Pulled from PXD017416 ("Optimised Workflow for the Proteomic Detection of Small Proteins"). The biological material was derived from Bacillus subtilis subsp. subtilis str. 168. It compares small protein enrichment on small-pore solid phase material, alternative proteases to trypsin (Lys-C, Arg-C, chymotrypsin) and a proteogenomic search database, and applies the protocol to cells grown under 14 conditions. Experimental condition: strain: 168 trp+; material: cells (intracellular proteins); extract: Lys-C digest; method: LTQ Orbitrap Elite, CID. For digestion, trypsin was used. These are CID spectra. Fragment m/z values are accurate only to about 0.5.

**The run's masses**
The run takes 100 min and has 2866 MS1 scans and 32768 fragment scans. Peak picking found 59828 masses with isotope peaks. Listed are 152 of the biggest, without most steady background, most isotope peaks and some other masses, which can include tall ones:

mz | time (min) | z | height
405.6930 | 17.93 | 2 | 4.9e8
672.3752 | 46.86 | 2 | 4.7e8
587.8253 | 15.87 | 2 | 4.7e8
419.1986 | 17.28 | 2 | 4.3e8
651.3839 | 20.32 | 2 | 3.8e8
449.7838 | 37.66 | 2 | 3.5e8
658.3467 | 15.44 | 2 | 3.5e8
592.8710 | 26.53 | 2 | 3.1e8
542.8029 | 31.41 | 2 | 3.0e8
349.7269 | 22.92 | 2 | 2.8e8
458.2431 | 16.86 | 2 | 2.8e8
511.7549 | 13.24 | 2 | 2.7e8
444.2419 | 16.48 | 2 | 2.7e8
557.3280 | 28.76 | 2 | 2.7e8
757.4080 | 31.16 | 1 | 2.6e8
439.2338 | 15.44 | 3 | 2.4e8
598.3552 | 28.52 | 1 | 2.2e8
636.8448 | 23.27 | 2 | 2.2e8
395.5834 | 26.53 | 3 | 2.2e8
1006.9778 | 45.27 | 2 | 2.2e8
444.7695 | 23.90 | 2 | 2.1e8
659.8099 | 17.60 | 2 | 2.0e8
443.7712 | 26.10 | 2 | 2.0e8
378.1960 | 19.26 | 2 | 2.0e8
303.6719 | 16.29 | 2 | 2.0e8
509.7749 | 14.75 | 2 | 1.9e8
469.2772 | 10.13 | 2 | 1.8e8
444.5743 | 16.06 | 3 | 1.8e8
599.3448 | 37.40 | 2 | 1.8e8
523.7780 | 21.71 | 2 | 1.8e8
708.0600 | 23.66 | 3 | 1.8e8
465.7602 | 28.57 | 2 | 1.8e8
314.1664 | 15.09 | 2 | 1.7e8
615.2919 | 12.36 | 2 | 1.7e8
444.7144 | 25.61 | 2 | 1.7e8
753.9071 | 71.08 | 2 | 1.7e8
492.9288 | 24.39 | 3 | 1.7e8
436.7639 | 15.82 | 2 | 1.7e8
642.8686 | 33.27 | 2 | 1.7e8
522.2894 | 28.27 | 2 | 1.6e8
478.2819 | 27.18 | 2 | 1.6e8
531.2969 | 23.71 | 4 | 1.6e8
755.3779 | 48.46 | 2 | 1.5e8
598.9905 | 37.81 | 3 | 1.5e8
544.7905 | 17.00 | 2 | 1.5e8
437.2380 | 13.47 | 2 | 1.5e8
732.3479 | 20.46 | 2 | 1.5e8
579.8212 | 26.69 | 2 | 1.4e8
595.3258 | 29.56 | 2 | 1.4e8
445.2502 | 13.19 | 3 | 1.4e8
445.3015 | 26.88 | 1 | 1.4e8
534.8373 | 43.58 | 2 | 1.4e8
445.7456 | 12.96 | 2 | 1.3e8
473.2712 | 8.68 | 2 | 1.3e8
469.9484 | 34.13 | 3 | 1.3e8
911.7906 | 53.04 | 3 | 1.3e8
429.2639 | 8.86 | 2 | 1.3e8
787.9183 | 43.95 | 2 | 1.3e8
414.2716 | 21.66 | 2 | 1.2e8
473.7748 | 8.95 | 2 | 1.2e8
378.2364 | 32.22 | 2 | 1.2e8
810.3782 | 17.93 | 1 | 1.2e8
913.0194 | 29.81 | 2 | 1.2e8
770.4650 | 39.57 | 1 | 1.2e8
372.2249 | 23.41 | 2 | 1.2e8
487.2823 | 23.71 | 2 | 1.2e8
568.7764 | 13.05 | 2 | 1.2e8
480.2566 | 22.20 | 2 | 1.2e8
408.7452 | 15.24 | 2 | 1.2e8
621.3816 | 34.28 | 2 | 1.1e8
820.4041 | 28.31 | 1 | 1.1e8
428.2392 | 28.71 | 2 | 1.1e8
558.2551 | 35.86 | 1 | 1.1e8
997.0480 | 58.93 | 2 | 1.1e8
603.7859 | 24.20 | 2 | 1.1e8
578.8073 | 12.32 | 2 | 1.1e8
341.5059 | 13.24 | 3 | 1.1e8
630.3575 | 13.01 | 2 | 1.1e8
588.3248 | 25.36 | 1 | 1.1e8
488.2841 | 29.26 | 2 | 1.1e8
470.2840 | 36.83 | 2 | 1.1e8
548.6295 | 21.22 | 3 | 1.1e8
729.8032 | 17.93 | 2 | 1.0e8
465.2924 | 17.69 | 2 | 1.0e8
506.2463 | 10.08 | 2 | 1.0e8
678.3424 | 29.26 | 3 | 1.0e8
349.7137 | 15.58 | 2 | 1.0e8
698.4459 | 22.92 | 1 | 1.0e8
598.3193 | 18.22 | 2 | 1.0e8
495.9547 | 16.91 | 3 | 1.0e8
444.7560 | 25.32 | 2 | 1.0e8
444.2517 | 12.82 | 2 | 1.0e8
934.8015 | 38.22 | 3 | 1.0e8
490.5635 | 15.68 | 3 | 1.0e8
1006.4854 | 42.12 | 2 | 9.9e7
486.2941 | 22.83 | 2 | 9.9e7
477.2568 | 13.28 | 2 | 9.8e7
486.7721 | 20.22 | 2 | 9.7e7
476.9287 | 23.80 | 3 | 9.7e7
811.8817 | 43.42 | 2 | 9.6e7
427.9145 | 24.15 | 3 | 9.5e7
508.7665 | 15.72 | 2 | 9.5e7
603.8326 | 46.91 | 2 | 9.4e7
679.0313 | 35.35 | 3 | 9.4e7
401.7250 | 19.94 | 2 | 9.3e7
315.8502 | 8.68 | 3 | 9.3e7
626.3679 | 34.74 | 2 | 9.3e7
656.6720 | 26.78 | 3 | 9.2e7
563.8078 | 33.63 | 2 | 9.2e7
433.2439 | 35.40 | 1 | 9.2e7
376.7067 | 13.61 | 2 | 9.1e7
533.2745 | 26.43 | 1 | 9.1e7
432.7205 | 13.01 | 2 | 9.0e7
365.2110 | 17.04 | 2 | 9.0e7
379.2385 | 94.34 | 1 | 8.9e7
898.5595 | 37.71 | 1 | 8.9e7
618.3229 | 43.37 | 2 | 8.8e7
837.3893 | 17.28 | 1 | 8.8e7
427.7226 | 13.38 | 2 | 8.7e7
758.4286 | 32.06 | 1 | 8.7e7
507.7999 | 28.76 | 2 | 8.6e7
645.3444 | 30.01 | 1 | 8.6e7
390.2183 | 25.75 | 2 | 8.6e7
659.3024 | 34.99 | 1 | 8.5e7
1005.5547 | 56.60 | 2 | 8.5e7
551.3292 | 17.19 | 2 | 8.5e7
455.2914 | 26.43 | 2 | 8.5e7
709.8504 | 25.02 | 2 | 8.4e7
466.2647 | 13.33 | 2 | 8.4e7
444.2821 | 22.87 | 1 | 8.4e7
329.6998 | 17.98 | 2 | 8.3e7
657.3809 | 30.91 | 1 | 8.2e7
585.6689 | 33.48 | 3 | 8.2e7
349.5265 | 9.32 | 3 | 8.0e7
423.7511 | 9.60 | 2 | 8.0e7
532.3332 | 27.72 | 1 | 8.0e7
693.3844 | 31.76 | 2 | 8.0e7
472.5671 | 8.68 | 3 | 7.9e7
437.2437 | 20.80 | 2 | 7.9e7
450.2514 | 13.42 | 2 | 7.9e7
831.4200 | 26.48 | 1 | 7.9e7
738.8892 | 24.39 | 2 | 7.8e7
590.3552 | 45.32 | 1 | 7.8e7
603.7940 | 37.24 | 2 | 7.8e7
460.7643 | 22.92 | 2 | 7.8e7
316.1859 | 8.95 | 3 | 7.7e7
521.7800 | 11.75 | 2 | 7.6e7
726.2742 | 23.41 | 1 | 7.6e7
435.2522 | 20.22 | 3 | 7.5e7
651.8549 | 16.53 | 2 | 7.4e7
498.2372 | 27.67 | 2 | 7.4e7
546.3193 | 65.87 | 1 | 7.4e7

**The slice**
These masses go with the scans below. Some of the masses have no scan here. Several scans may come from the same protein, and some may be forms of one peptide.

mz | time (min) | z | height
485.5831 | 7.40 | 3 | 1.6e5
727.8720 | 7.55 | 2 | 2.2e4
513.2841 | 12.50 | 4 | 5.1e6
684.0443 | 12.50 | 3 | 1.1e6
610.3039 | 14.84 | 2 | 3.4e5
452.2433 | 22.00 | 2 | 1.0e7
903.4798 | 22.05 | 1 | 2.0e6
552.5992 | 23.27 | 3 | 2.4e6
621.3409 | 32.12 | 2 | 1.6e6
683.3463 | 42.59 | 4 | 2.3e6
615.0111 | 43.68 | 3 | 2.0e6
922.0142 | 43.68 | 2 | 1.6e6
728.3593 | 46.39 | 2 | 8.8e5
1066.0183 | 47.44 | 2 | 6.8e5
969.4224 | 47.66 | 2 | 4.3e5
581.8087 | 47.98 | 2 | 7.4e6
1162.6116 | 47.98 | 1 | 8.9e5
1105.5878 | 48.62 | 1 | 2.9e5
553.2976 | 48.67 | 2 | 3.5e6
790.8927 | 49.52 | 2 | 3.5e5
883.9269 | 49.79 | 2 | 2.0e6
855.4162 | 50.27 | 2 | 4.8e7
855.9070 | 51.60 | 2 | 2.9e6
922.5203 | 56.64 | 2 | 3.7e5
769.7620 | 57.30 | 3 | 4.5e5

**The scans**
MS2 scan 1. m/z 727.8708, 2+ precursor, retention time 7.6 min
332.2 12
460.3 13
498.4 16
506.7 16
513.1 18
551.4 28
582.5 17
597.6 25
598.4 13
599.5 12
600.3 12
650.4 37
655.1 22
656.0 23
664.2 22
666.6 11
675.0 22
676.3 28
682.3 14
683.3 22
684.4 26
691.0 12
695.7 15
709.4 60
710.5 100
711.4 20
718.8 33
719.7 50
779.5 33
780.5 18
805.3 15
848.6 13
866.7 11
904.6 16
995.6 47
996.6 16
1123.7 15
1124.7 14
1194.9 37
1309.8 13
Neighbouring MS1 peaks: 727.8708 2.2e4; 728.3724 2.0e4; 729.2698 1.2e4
Explained peaks:
332.2 y3
460.3 y4
498.4 b9^2
551.4 b5
650.4 b6
655.1 b12^2
676.3 y6
684.4 y12^2
718.8 p-H2O^2
779.5 b7
780.5 b7 M+1
805.3 y7
848.6 b8-H2O
904.6 y8
995.6 b9
996.6 b9 M+1
1123.7 b10
1194.9 b11
Proposed peptide: SHRAVVESEQANK (very strong)

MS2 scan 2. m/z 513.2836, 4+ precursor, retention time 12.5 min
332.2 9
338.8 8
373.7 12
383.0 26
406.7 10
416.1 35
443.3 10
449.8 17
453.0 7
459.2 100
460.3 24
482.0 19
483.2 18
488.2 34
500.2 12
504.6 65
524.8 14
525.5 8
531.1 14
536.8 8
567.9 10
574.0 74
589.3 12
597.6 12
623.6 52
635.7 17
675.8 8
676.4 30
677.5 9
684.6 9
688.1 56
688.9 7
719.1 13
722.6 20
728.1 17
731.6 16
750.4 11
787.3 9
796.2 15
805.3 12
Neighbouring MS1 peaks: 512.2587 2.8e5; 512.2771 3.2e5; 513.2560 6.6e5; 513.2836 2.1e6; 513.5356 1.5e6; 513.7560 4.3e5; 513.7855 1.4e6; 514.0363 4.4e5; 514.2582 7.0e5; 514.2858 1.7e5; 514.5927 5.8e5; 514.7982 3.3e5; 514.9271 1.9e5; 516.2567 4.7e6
Compared with scan 1, this peptide measures about 595.38 Da heavier. Recurring here: that scan's y3, y4, y6, y7 and y12^2. Shifted by that mass, divided by the ion's charge: scan 1's b9^2 to 796.2 (b14^2 here).
Explained peaks:
332.2 y3
338.8 y6^2
416.1 b11^3
459.2 b12^3
460.3 y4
488.2 b13^3
574.0 b10^2
589.3 y5
623.6 b11^2
676.4 y6
677.5 y6 M+1
684.6 y12^2
688.1 b12^2
722.6 b13-H2O^2
728.1 y13^2
731.6 b13^2
796.2 b14^2
805.3 y7
Proposed peptide: NRVILSHRAVVESEQANK (very strong)

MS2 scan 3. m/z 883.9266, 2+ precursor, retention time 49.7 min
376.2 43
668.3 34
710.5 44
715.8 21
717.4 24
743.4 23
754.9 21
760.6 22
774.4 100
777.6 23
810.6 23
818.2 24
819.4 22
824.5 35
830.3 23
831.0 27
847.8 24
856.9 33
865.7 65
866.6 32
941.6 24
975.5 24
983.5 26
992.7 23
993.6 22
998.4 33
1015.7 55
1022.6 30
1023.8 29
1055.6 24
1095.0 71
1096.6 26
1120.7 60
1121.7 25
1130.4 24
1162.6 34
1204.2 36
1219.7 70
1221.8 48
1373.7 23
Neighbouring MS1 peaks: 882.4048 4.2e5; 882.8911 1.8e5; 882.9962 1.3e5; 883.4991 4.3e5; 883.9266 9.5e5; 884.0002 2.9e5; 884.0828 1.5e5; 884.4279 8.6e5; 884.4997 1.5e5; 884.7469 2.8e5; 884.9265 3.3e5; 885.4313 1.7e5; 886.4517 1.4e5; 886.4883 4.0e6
Explained peaks:
376.2 y3
717.4 y6
754.9 y14^2
774.4 y7
810.6 y15-H2O^2
975.5 b9-H2O
1015.7 y9
1162.6 y10
1219.7 y11
1373.7 b13-H2O
Proposed peptide: EETSTGFQLGDLIGD(+57.02)K (moderate) / EETSTGFQLGD(+57.02)LIGDK (very weak)
These differ only in where the modification sits.

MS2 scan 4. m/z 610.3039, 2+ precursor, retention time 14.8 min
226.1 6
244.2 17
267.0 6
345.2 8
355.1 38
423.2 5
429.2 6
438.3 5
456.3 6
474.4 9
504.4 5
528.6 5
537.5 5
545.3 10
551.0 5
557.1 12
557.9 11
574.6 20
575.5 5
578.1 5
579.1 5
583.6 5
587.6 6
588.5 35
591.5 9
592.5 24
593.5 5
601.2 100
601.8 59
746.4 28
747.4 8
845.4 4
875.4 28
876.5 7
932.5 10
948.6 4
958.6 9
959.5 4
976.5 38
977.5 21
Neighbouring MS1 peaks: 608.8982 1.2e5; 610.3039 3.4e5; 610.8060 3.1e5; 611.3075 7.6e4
Explained peaks:
226.1 y2-H2O
244.2 y2
345.2 y3
423.2 y7^2
456.3 y4-H2O
474.4 y4
504.4 b4
601.2 p-H2O^2
746.4 b6
747.4 b6 M+1
845.4 y7
875.4 b7
876.5 b7 M+1
948.6 a8
976.5 b8
977.5 b8 M+1
Proposed peptide: SMRELEETPK (very strong)

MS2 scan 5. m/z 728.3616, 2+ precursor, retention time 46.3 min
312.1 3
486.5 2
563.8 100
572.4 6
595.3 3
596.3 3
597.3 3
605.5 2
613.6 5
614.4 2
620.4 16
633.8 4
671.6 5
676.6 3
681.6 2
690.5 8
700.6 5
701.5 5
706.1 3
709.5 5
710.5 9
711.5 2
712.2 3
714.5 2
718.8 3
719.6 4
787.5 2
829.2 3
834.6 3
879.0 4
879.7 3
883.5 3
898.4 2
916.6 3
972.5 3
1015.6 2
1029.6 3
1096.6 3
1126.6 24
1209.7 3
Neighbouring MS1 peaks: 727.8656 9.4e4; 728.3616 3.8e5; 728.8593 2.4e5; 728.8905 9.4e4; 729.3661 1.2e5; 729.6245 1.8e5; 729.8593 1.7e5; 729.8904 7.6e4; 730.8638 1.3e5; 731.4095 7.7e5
Explained peaks:
312.1 b3-H2O
563.8 y10^2
620.4 y11^2
719.6 p-H2O^2
972.5 y8
1029.6 y9
1126.6 y10
Proposed peptide: DTLPGPWN(+0.98)QIGEK (very weak) / DTLPGPWNQ(+0.98)IGEK (very weak)
These differ only in where the modification sits.

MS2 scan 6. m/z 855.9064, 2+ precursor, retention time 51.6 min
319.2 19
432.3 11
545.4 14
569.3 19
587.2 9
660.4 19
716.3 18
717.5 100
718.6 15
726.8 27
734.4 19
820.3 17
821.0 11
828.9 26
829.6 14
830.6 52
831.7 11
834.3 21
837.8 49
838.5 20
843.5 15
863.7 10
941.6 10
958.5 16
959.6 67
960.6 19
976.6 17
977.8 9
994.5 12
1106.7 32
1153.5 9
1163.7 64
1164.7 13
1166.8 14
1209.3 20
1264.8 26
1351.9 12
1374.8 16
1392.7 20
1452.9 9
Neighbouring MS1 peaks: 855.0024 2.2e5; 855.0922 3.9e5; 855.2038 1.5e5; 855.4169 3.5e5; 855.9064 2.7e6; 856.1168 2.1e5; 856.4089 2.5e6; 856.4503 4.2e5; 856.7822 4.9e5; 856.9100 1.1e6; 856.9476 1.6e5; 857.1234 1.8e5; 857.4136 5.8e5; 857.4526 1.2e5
Explained peaks:
319.2 y3
432.3 y4
545.4 y5
587.2 b6-H2O
660.4 y6
717.5 y7
718.6 y7 M+1
734.4 b7-H2O
830.6 y8
831.7 y8 M+1
941.6 y9-H2O
959.6 y9
960.6 y9 M+1
976.6 b9-H2O
977.8 b9-H2O M+1
994.5 b9
1106.7 y10
1163.7 y11
1164.7 y11 M+1
1264.8 y12
1351.9 y13
1374.8 b13-H2O
1392.7 b13
1452.9 y14
Proposed peptide: EETSTGFQ(+0.98)LGDLIGDK (very strong)

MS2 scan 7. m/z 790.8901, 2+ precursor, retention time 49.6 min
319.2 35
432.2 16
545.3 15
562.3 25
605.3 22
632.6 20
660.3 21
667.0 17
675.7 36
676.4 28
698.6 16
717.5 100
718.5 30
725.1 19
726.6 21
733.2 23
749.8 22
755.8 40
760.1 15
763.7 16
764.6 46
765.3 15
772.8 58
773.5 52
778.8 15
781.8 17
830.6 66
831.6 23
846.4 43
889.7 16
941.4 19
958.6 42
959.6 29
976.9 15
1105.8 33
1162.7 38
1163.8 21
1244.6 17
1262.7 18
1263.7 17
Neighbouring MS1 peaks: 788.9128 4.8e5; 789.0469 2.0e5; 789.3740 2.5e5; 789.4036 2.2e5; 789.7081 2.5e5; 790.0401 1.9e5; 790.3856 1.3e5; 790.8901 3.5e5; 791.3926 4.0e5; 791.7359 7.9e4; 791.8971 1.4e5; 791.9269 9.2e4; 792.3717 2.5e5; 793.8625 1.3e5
Compared with scan 6, this peptide measures about 130.03 Da lighter. The peaks in common include scan 6's y3, y4, y5, y6, y7 and y8. Moved by the same mass: scan 6's b13 to 1262.7 (b12 here).
Explained peaks:
319.2 y3
432.2 y4
545.3 y5
605.3 b6-H2O
632.6 y12^2
660.3 y6
667.0 y13-H2O^2
717.5 y7
718.5 y7 M+1
726.6 y14^2
781.8 p-H2O^2
830.6 y8
831.6 y8 M+1
958.6 y9
959.6 y9 M+1
1105.8 y10
1162.7 y11
1163.8 y11 M+1
1262.7 b12
1263.7 y12
Proposed peptide: ETSTGFQLGDLIGDK (very strong)

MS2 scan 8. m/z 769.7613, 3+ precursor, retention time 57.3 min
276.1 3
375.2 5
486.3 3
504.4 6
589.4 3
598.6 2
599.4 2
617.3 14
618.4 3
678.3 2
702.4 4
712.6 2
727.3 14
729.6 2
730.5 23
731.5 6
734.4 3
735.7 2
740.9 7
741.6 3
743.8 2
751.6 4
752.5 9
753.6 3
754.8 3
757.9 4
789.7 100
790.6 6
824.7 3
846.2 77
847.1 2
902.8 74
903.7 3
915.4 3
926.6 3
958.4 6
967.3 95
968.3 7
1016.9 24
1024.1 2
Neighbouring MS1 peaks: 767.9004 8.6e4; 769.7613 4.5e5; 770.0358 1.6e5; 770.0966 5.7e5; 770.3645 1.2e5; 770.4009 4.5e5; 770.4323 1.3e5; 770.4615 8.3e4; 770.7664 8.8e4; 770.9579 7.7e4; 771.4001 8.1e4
Explained peaks:
276.1 b3
375.2 b4
486.3 b5-H2O
504.4 b5
598.6 y11^2
599.4 b6-H2O
617.3 b6
618.4 b6 M+1
727.3 y20^3
730.5 b7
731.5 b7 M+1
740.9 y14^2
789.7 y15^2 or y7
846.2 y16^2
902.8 y17^2
926.6 y8
967.3 y18^2
1016.9 y19^2
1024.1 b20^2
Proposed peptide: GAFVEILPGVEGLVHISQISNK (very strong)

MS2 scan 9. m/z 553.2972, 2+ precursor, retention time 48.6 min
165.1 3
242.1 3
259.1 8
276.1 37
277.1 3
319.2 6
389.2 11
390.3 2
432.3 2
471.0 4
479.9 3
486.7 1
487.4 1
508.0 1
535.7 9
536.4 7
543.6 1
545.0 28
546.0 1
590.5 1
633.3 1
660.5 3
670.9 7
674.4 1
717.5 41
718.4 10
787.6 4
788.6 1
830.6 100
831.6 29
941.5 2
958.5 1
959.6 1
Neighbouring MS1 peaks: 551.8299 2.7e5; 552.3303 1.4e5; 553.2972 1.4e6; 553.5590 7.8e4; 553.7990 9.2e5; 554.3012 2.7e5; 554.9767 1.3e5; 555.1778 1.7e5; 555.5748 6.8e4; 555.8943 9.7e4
Relative to scan 7, the neutral mass is about 475.19 Da lighter. Recurring here: that scan's y3, y4, y6, y7 and y8. Moved by the same mass: that scan's b12 to 787.6 (b7 here).
Explained peaks:
259.1 b2-NH3
276.1 b2
319.2 y3
389.2 b3
390.3 b3 M+1
432.3 y4
471.0 y9-H2O^2
479.9 y9^2
660.5 y6
674.4 b6
717.5 y7
718.4 y7 M+1
787.6 b7
788.6 b7 M+1
830.6 y8
831.6 y8 M+1
959.6 b9
Proposed peptide: FQLGDLIGDK (very strong)

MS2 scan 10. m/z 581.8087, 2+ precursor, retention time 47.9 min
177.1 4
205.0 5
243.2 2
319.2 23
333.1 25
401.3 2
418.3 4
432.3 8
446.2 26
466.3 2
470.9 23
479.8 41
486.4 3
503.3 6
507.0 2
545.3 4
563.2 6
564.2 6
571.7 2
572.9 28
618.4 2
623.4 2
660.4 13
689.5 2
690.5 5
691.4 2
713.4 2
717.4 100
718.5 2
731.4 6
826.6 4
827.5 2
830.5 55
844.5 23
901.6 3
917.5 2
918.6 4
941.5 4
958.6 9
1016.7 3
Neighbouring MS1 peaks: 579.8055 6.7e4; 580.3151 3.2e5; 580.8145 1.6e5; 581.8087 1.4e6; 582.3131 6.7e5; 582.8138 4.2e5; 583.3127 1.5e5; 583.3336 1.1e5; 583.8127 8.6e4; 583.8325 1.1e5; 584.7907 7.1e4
Compared with scan 9, this peptide measures about 57.02 Da heavier. Recurring here: scan 9's y3, y4, y6, y7, y8 and y9^2. Shifted by that mass: scan 9's b2 to 333.1 (b3 here), b3 to 446.2 (b4 here), b6 to 731.4 (b7 here), b7 to 844.5 (b8 here).
Explained peaks:
177.1 a2
205.0 b2
319.2 y3
333.1 b3
418.3 a4
432.3 y4
446.2 b4
470.9 y9-H2O^2
479.8 y9^2
486.4 b5-NH3
503.3 b5
545.3 y5
572.9 p-H2O^2
618.4 b6
660.4 y6
713.4 b7-H2O
717.4 y7
718.5 y7 M+1
731.4 b7
830.5 y8
844.5 b8
901.6 b9
941.5 y9-NH3
958.6 y9
Proposed peptide: GFQLGDLIGDK (very strong)

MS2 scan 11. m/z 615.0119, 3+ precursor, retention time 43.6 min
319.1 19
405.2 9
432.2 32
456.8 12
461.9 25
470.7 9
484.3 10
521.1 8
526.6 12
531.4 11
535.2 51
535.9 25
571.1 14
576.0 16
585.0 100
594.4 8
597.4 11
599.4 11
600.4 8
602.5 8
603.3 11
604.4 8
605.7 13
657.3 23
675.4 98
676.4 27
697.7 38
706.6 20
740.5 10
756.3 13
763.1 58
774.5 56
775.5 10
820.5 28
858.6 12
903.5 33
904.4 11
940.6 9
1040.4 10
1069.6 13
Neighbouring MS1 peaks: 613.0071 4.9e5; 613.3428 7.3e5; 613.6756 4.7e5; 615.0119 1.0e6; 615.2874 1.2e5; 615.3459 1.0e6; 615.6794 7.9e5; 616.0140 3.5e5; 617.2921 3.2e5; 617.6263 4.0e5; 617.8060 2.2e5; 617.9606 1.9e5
Explained peaks:
319.1 y3
432.2 y4
461.9 b8-H2O^2
470.7 b8^2
531.4 y5
535.2 b9^2
576.0 b10-H2O^2
585.0 b10^2
594.4 b5-H2O
675.4 y7
676.4 y7 M+1
697.7 b13-H2O^2
706.6 b13^2
740.5 b6
763.1 b14^2
774.5 y8
775.5 y8 M+1
820.5 b15^2
903.5 y9
904.4 y9 M+1
940.6 b8
1069.6 b9
Proposed peptide: KQELLQSLEVGSVLDGK (very strong)

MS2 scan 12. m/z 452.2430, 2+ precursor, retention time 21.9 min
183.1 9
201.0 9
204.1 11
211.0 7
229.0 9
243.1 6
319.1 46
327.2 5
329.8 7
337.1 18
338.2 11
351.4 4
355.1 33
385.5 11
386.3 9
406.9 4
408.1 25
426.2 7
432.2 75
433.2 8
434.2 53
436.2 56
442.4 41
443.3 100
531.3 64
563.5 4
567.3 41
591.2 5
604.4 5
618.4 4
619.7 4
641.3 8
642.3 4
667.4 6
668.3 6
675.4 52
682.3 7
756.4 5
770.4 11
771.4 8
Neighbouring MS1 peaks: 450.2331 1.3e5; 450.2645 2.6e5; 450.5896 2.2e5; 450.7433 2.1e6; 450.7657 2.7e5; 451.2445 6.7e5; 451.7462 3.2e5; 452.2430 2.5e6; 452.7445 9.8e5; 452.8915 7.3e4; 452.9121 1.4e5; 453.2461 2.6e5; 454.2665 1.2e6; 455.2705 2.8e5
Against scan 11, the neutral mass is about 939.54 Da lighter. Recurring here: scan 11's y3, y4, y5 and y7.
Explained peaks:
201.0 a2
204.1 y2
211.0 b2-H2O
229.0 b2
319.1 y3
355.1 b4-H2O
432.2 y4
433.2 y4 M+1
443.3 p-H2O^2
531.3 y5
567.3 b6-H2O
618.4 y6
675.4 y7
682.3 b7-H2O
756.4 y8-H2O
Proposed peptide: EVGSVLDGK (very strong)

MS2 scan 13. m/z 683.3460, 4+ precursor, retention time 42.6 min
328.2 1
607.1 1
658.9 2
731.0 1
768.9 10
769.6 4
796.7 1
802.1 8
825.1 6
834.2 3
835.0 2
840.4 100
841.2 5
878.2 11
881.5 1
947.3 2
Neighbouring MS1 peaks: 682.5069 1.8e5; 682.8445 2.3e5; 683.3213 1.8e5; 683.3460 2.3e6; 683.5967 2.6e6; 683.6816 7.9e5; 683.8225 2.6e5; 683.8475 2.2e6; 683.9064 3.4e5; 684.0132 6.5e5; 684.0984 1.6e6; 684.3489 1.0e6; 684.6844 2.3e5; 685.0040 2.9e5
Explained peaks:
768.9 y19^3
802.1 y20^3
834.2 y21-H2O^3
840.4 y21^3
878.2 y22^3
Proposed peptide: VLDVNENEERISLSMRELEETPK (moderate)

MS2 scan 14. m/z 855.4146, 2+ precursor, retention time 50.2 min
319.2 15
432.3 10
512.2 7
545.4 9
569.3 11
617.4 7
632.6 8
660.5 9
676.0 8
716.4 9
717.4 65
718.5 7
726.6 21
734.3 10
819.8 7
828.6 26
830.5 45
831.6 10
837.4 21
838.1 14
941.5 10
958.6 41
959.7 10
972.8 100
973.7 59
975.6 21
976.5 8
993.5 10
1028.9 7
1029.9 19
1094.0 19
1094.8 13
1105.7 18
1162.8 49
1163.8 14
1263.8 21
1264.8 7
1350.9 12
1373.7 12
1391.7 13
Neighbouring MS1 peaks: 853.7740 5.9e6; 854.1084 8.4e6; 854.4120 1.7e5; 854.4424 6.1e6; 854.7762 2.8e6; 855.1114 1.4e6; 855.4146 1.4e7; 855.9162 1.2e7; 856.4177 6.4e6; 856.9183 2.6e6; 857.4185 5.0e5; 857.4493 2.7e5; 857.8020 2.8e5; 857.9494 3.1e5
Relative to scan 6, the neutral mass is about 0.98 Da lighter. Recurring here: scan 6's y3, y4, y5, y6, y7 and y8.
Explained peaks:
319.2 y3
432.3 y4
545.4 y5
632.6 y12^2
660.5 y6
676.0 y13^2
717.4 y7
718.5 y7 M+1
726.6 y14^2
734.3 b7-H2O
830.5 y8
831.6 y8 M+1
941.5 y9-NH3
958.6 y9
959.7 y9 M+1
993.5 b9
1105.7 y10
1162.8 y11
1163.8 y11 M+1
1263.8 y12
1264.8 y12 M+1
1350.9 y13
1373.7 b13-H2O
1391.7 b13
Proposed peptide: EETSTGFQLGDLIGDK (very strong)

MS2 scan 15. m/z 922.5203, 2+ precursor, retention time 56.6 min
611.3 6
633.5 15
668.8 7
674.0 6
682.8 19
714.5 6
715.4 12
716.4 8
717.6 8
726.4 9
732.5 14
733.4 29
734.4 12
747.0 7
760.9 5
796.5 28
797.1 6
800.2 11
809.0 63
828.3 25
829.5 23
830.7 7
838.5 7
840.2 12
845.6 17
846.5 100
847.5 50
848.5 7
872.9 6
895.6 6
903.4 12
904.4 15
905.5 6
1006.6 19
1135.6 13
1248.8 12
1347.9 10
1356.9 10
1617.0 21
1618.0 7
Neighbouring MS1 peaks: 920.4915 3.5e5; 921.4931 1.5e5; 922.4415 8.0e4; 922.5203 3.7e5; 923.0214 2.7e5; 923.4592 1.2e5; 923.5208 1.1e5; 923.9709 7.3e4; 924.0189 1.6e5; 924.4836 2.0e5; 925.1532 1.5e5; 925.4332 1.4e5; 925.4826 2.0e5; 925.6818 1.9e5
Explained peaks:
747.0 b14^2
796.5 b15^2
800.2 y15-H2O^2
809.0 y15^2
838.5 b8
840.2 b16^2
848.5 y7
895.6 b9
1006.6 y9
1135.6 y10
1248.8 y11
1347.9 y12
1617.0 y15
1618.0 y15 M+1
Proposed peptide: VKPGDVLEGTVQRLVSF (very strong)

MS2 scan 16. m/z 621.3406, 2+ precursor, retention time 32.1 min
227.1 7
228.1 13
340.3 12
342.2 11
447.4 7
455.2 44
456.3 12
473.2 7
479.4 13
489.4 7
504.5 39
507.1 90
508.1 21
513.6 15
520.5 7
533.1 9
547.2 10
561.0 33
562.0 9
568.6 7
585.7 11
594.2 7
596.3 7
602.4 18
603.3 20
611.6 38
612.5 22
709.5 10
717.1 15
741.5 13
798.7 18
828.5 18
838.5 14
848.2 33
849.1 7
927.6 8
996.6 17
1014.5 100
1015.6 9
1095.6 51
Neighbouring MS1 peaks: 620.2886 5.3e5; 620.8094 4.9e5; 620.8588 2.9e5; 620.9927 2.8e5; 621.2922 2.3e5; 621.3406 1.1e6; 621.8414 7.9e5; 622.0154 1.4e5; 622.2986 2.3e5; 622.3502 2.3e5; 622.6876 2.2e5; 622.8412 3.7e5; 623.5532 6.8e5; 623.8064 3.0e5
Explained peaks:
228.1 b2 or y2-H2O
479.4 b5-H2O
596.3 b6
709.5 b7
838.5 b8
996.6 b10
1014.5 y10
1015.6 y10 M+1
1095.6 b11
Proposed peptide: VKPGDVLEGTVQ (very strong)

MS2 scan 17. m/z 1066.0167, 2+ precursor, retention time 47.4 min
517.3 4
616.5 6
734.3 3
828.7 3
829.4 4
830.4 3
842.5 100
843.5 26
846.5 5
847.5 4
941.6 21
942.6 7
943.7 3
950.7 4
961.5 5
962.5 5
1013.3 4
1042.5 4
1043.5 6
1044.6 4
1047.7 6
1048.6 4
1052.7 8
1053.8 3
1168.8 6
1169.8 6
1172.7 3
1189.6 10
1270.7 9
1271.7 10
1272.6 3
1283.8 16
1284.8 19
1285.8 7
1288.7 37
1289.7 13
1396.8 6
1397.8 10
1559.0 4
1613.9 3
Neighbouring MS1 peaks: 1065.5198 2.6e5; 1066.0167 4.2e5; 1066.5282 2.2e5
Explained peaks:
517.3 y5
616.5 y6
734.3 b6
829.4 b7-H2O
842.5 y8
843.5 y8 M+1
847.5 b7
941.6 y9
942.6 y9 M+1
950.7 y17^2
962.5 b8
1043.5 b9-H2O
1052.7 y10-NH3
1053.8 y10-NH3 M+1
1168.8 y11
1169.8 y11 M+1
1172.7 b10-NH3
1189.6 b10
1270.7 b11-H2O
1271.7 b11-NH3
1272.6 b11-NH3 M+1
1283.8 y12
1288.7 b11
1289.7 b11 M+1
1396.8 y13
1613.9 b14
Proposed peptide: TEEMN(+0.98)QIDVQVPEVGDVVK via the M+1 peak (strong) / TEEMNQIDVQ(+0.98)VPEVGDVVK via the M+1 peak (very weak)

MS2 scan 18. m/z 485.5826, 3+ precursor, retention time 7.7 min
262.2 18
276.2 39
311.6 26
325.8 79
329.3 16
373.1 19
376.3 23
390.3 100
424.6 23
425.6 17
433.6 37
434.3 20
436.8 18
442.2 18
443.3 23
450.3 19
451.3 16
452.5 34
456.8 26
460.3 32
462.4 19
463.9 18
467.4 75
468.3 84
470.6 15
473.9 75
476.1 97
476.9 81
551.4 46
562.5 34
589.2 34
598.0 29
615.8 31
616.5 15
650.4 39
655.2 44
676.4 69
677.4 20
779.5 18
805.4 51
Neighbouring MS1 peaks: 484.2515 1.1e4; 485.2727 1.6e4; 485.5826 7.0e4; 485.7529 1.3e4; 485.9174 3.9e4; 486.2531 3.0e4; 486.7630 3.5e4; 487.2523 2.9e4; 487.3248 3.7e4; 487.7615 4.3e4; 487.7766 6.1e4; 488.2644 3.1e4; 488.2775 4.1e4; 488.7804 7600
The same neutral mass as scan 1, at another charge and at about the same time. Recurring here: that scan's b5, b6, b7, b12^2, y4, y6 and y7.
Explained peaks:
276.2 b5^2
325.8 b6^2
390.3 b7^2
433.6 b8^2
442.2 y4-H2O
456.8 y12^3
460.3 y4
551.4 b5
562.5 b10^2
598.0 b11^2
615.8 y11^2
650.4 b6
655.2 b12^2
676.4 y6
677.4 y6 M+1
779.5 b7
805.4 y7
Proposed peptide: SHRAVVESEQANK (very strong)

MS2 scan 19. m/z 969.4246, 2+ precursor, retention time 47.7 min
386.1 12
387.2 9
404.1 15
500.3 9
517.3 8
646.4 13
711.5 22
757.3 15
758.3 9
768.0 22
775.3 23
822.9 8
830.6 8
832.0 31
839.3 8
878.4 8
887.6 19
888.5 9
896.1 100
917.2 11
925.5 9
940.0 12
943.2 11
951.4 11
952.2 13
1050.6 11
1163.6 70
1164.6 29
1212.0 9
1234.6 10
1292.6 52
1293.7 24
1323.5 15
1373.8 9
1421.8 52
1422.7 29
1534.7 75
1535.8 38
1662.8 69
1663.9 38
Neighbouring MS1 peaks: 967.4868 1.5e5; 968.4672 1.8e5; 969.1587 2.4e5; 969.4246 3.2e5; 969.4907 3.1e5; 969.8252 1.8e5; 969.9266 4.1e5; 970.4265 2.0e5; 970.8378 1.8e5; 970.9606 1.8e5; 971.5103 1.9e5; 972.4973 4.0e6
Explained peaks:
386.1 y3-H2O
404.1 y3
500.3 y4-NH3
517.3 y4
646.4 y5
711.5 b11^2
757.3 y6-H2O or y12-H2O^2
768.0 b12^2
775.3 y6 or b6-H2O
822.9 b13-H2O^2
830.6 y13^2
832.0 b13^2
896.1 b14^2
1050.6 b8
1163.6 b9
1164.6 b9 M+1
1292.6 b10
1293.7 b10 M+1
1421.8 b11
1422.7 b11 M+1
1534.7 b12
1535.8 b12 M+1
1662.8 b13
1663.9 b13 M+1
Proposed peptide: DYETFHQEIEELQQE (very strong)

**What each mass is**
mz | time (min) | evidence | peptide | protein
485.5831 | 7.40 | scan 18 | SHRAVVESEQANK | ypfD
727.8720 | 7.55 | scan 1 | SHRAVVESEQANK | ypfD
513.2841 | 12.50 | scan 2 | NRVILSHRAVVESEQANK | ypfD
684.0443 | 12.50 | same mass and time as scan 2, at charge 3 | NRVILSHRAVVESEQANK | ypfD
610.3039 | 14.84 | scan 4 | SMRELEETPK | ypfD
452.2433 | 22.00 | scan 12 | EVGSVLDGK | ypfD
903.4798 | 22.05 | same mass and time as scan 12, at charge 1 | EVGSVLDGK | ypfD
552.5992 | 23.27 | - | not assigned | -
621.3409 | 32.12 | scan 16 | VKPGDVLEGTVQ | ypfD
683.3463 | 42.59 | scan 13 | VLDVNENEERISLSMRELEETPK (uncertain) | ypfD, if the peptide is right
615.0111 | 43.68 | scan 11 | KQELLQSLEVGSVLDGK | ypfD
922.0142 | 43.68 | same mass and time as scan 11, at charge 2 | KQELLQSLEVGSVLDGK | ypfD
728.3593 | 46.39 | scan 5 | DTLPGPWN(+0.98)QIGEK (only a guess) | ypfD, if the peptide is right
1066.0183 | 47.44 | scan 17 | TEEMN(+0.98)QIDVQVPEVGDVVK via the M+1 peak | ypfD
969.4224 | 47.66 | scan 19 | DYETFHQEIEELQQE | gpsB
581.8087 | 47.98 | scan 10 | GFQLGDLIGDK | ypfD
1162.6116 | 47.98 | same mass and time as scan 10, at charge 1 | GFQLGDLIGDK | ypfD
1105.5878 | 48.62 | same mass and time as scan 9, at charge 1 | FQLGDLIGDK | ypfD
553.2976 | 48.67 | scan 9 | FQLGDLIGDK | ypfD
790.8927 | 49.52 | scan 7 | ETSTGFQLGDLIGDK | ypfD
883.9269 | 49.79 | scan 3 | EETSTGFQLGDLIGD(+57.02)K (uncertain) | ypfD, if the peptide is right
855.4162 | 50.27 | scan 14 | EETSTGFQLGDLIGDK | ypfD
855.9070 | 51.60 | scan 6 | EETSTGFQ(+0.98)LGDLIGDK | ypfD
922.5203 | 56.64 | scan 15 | VKPGDVLEGTVQRLVSF | ypfD
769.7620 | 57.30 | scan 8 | GAFVEILPGVEGLVHISQISNK | ypfD

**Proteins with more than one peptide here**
- Scans 1, 2, 4, 6, 7, 8, 9, 10, 11, 12, 14, 15, 16, 17 and 18: 13 peptides of Small ribosomal subunit protein bS1 homolog (ypfD, P38494). These scans cover residues 2-20, 160-194, 270-308, 340-349 and 362-377 of its 382 residues. Scans 3, 5 and 13 may belong here too.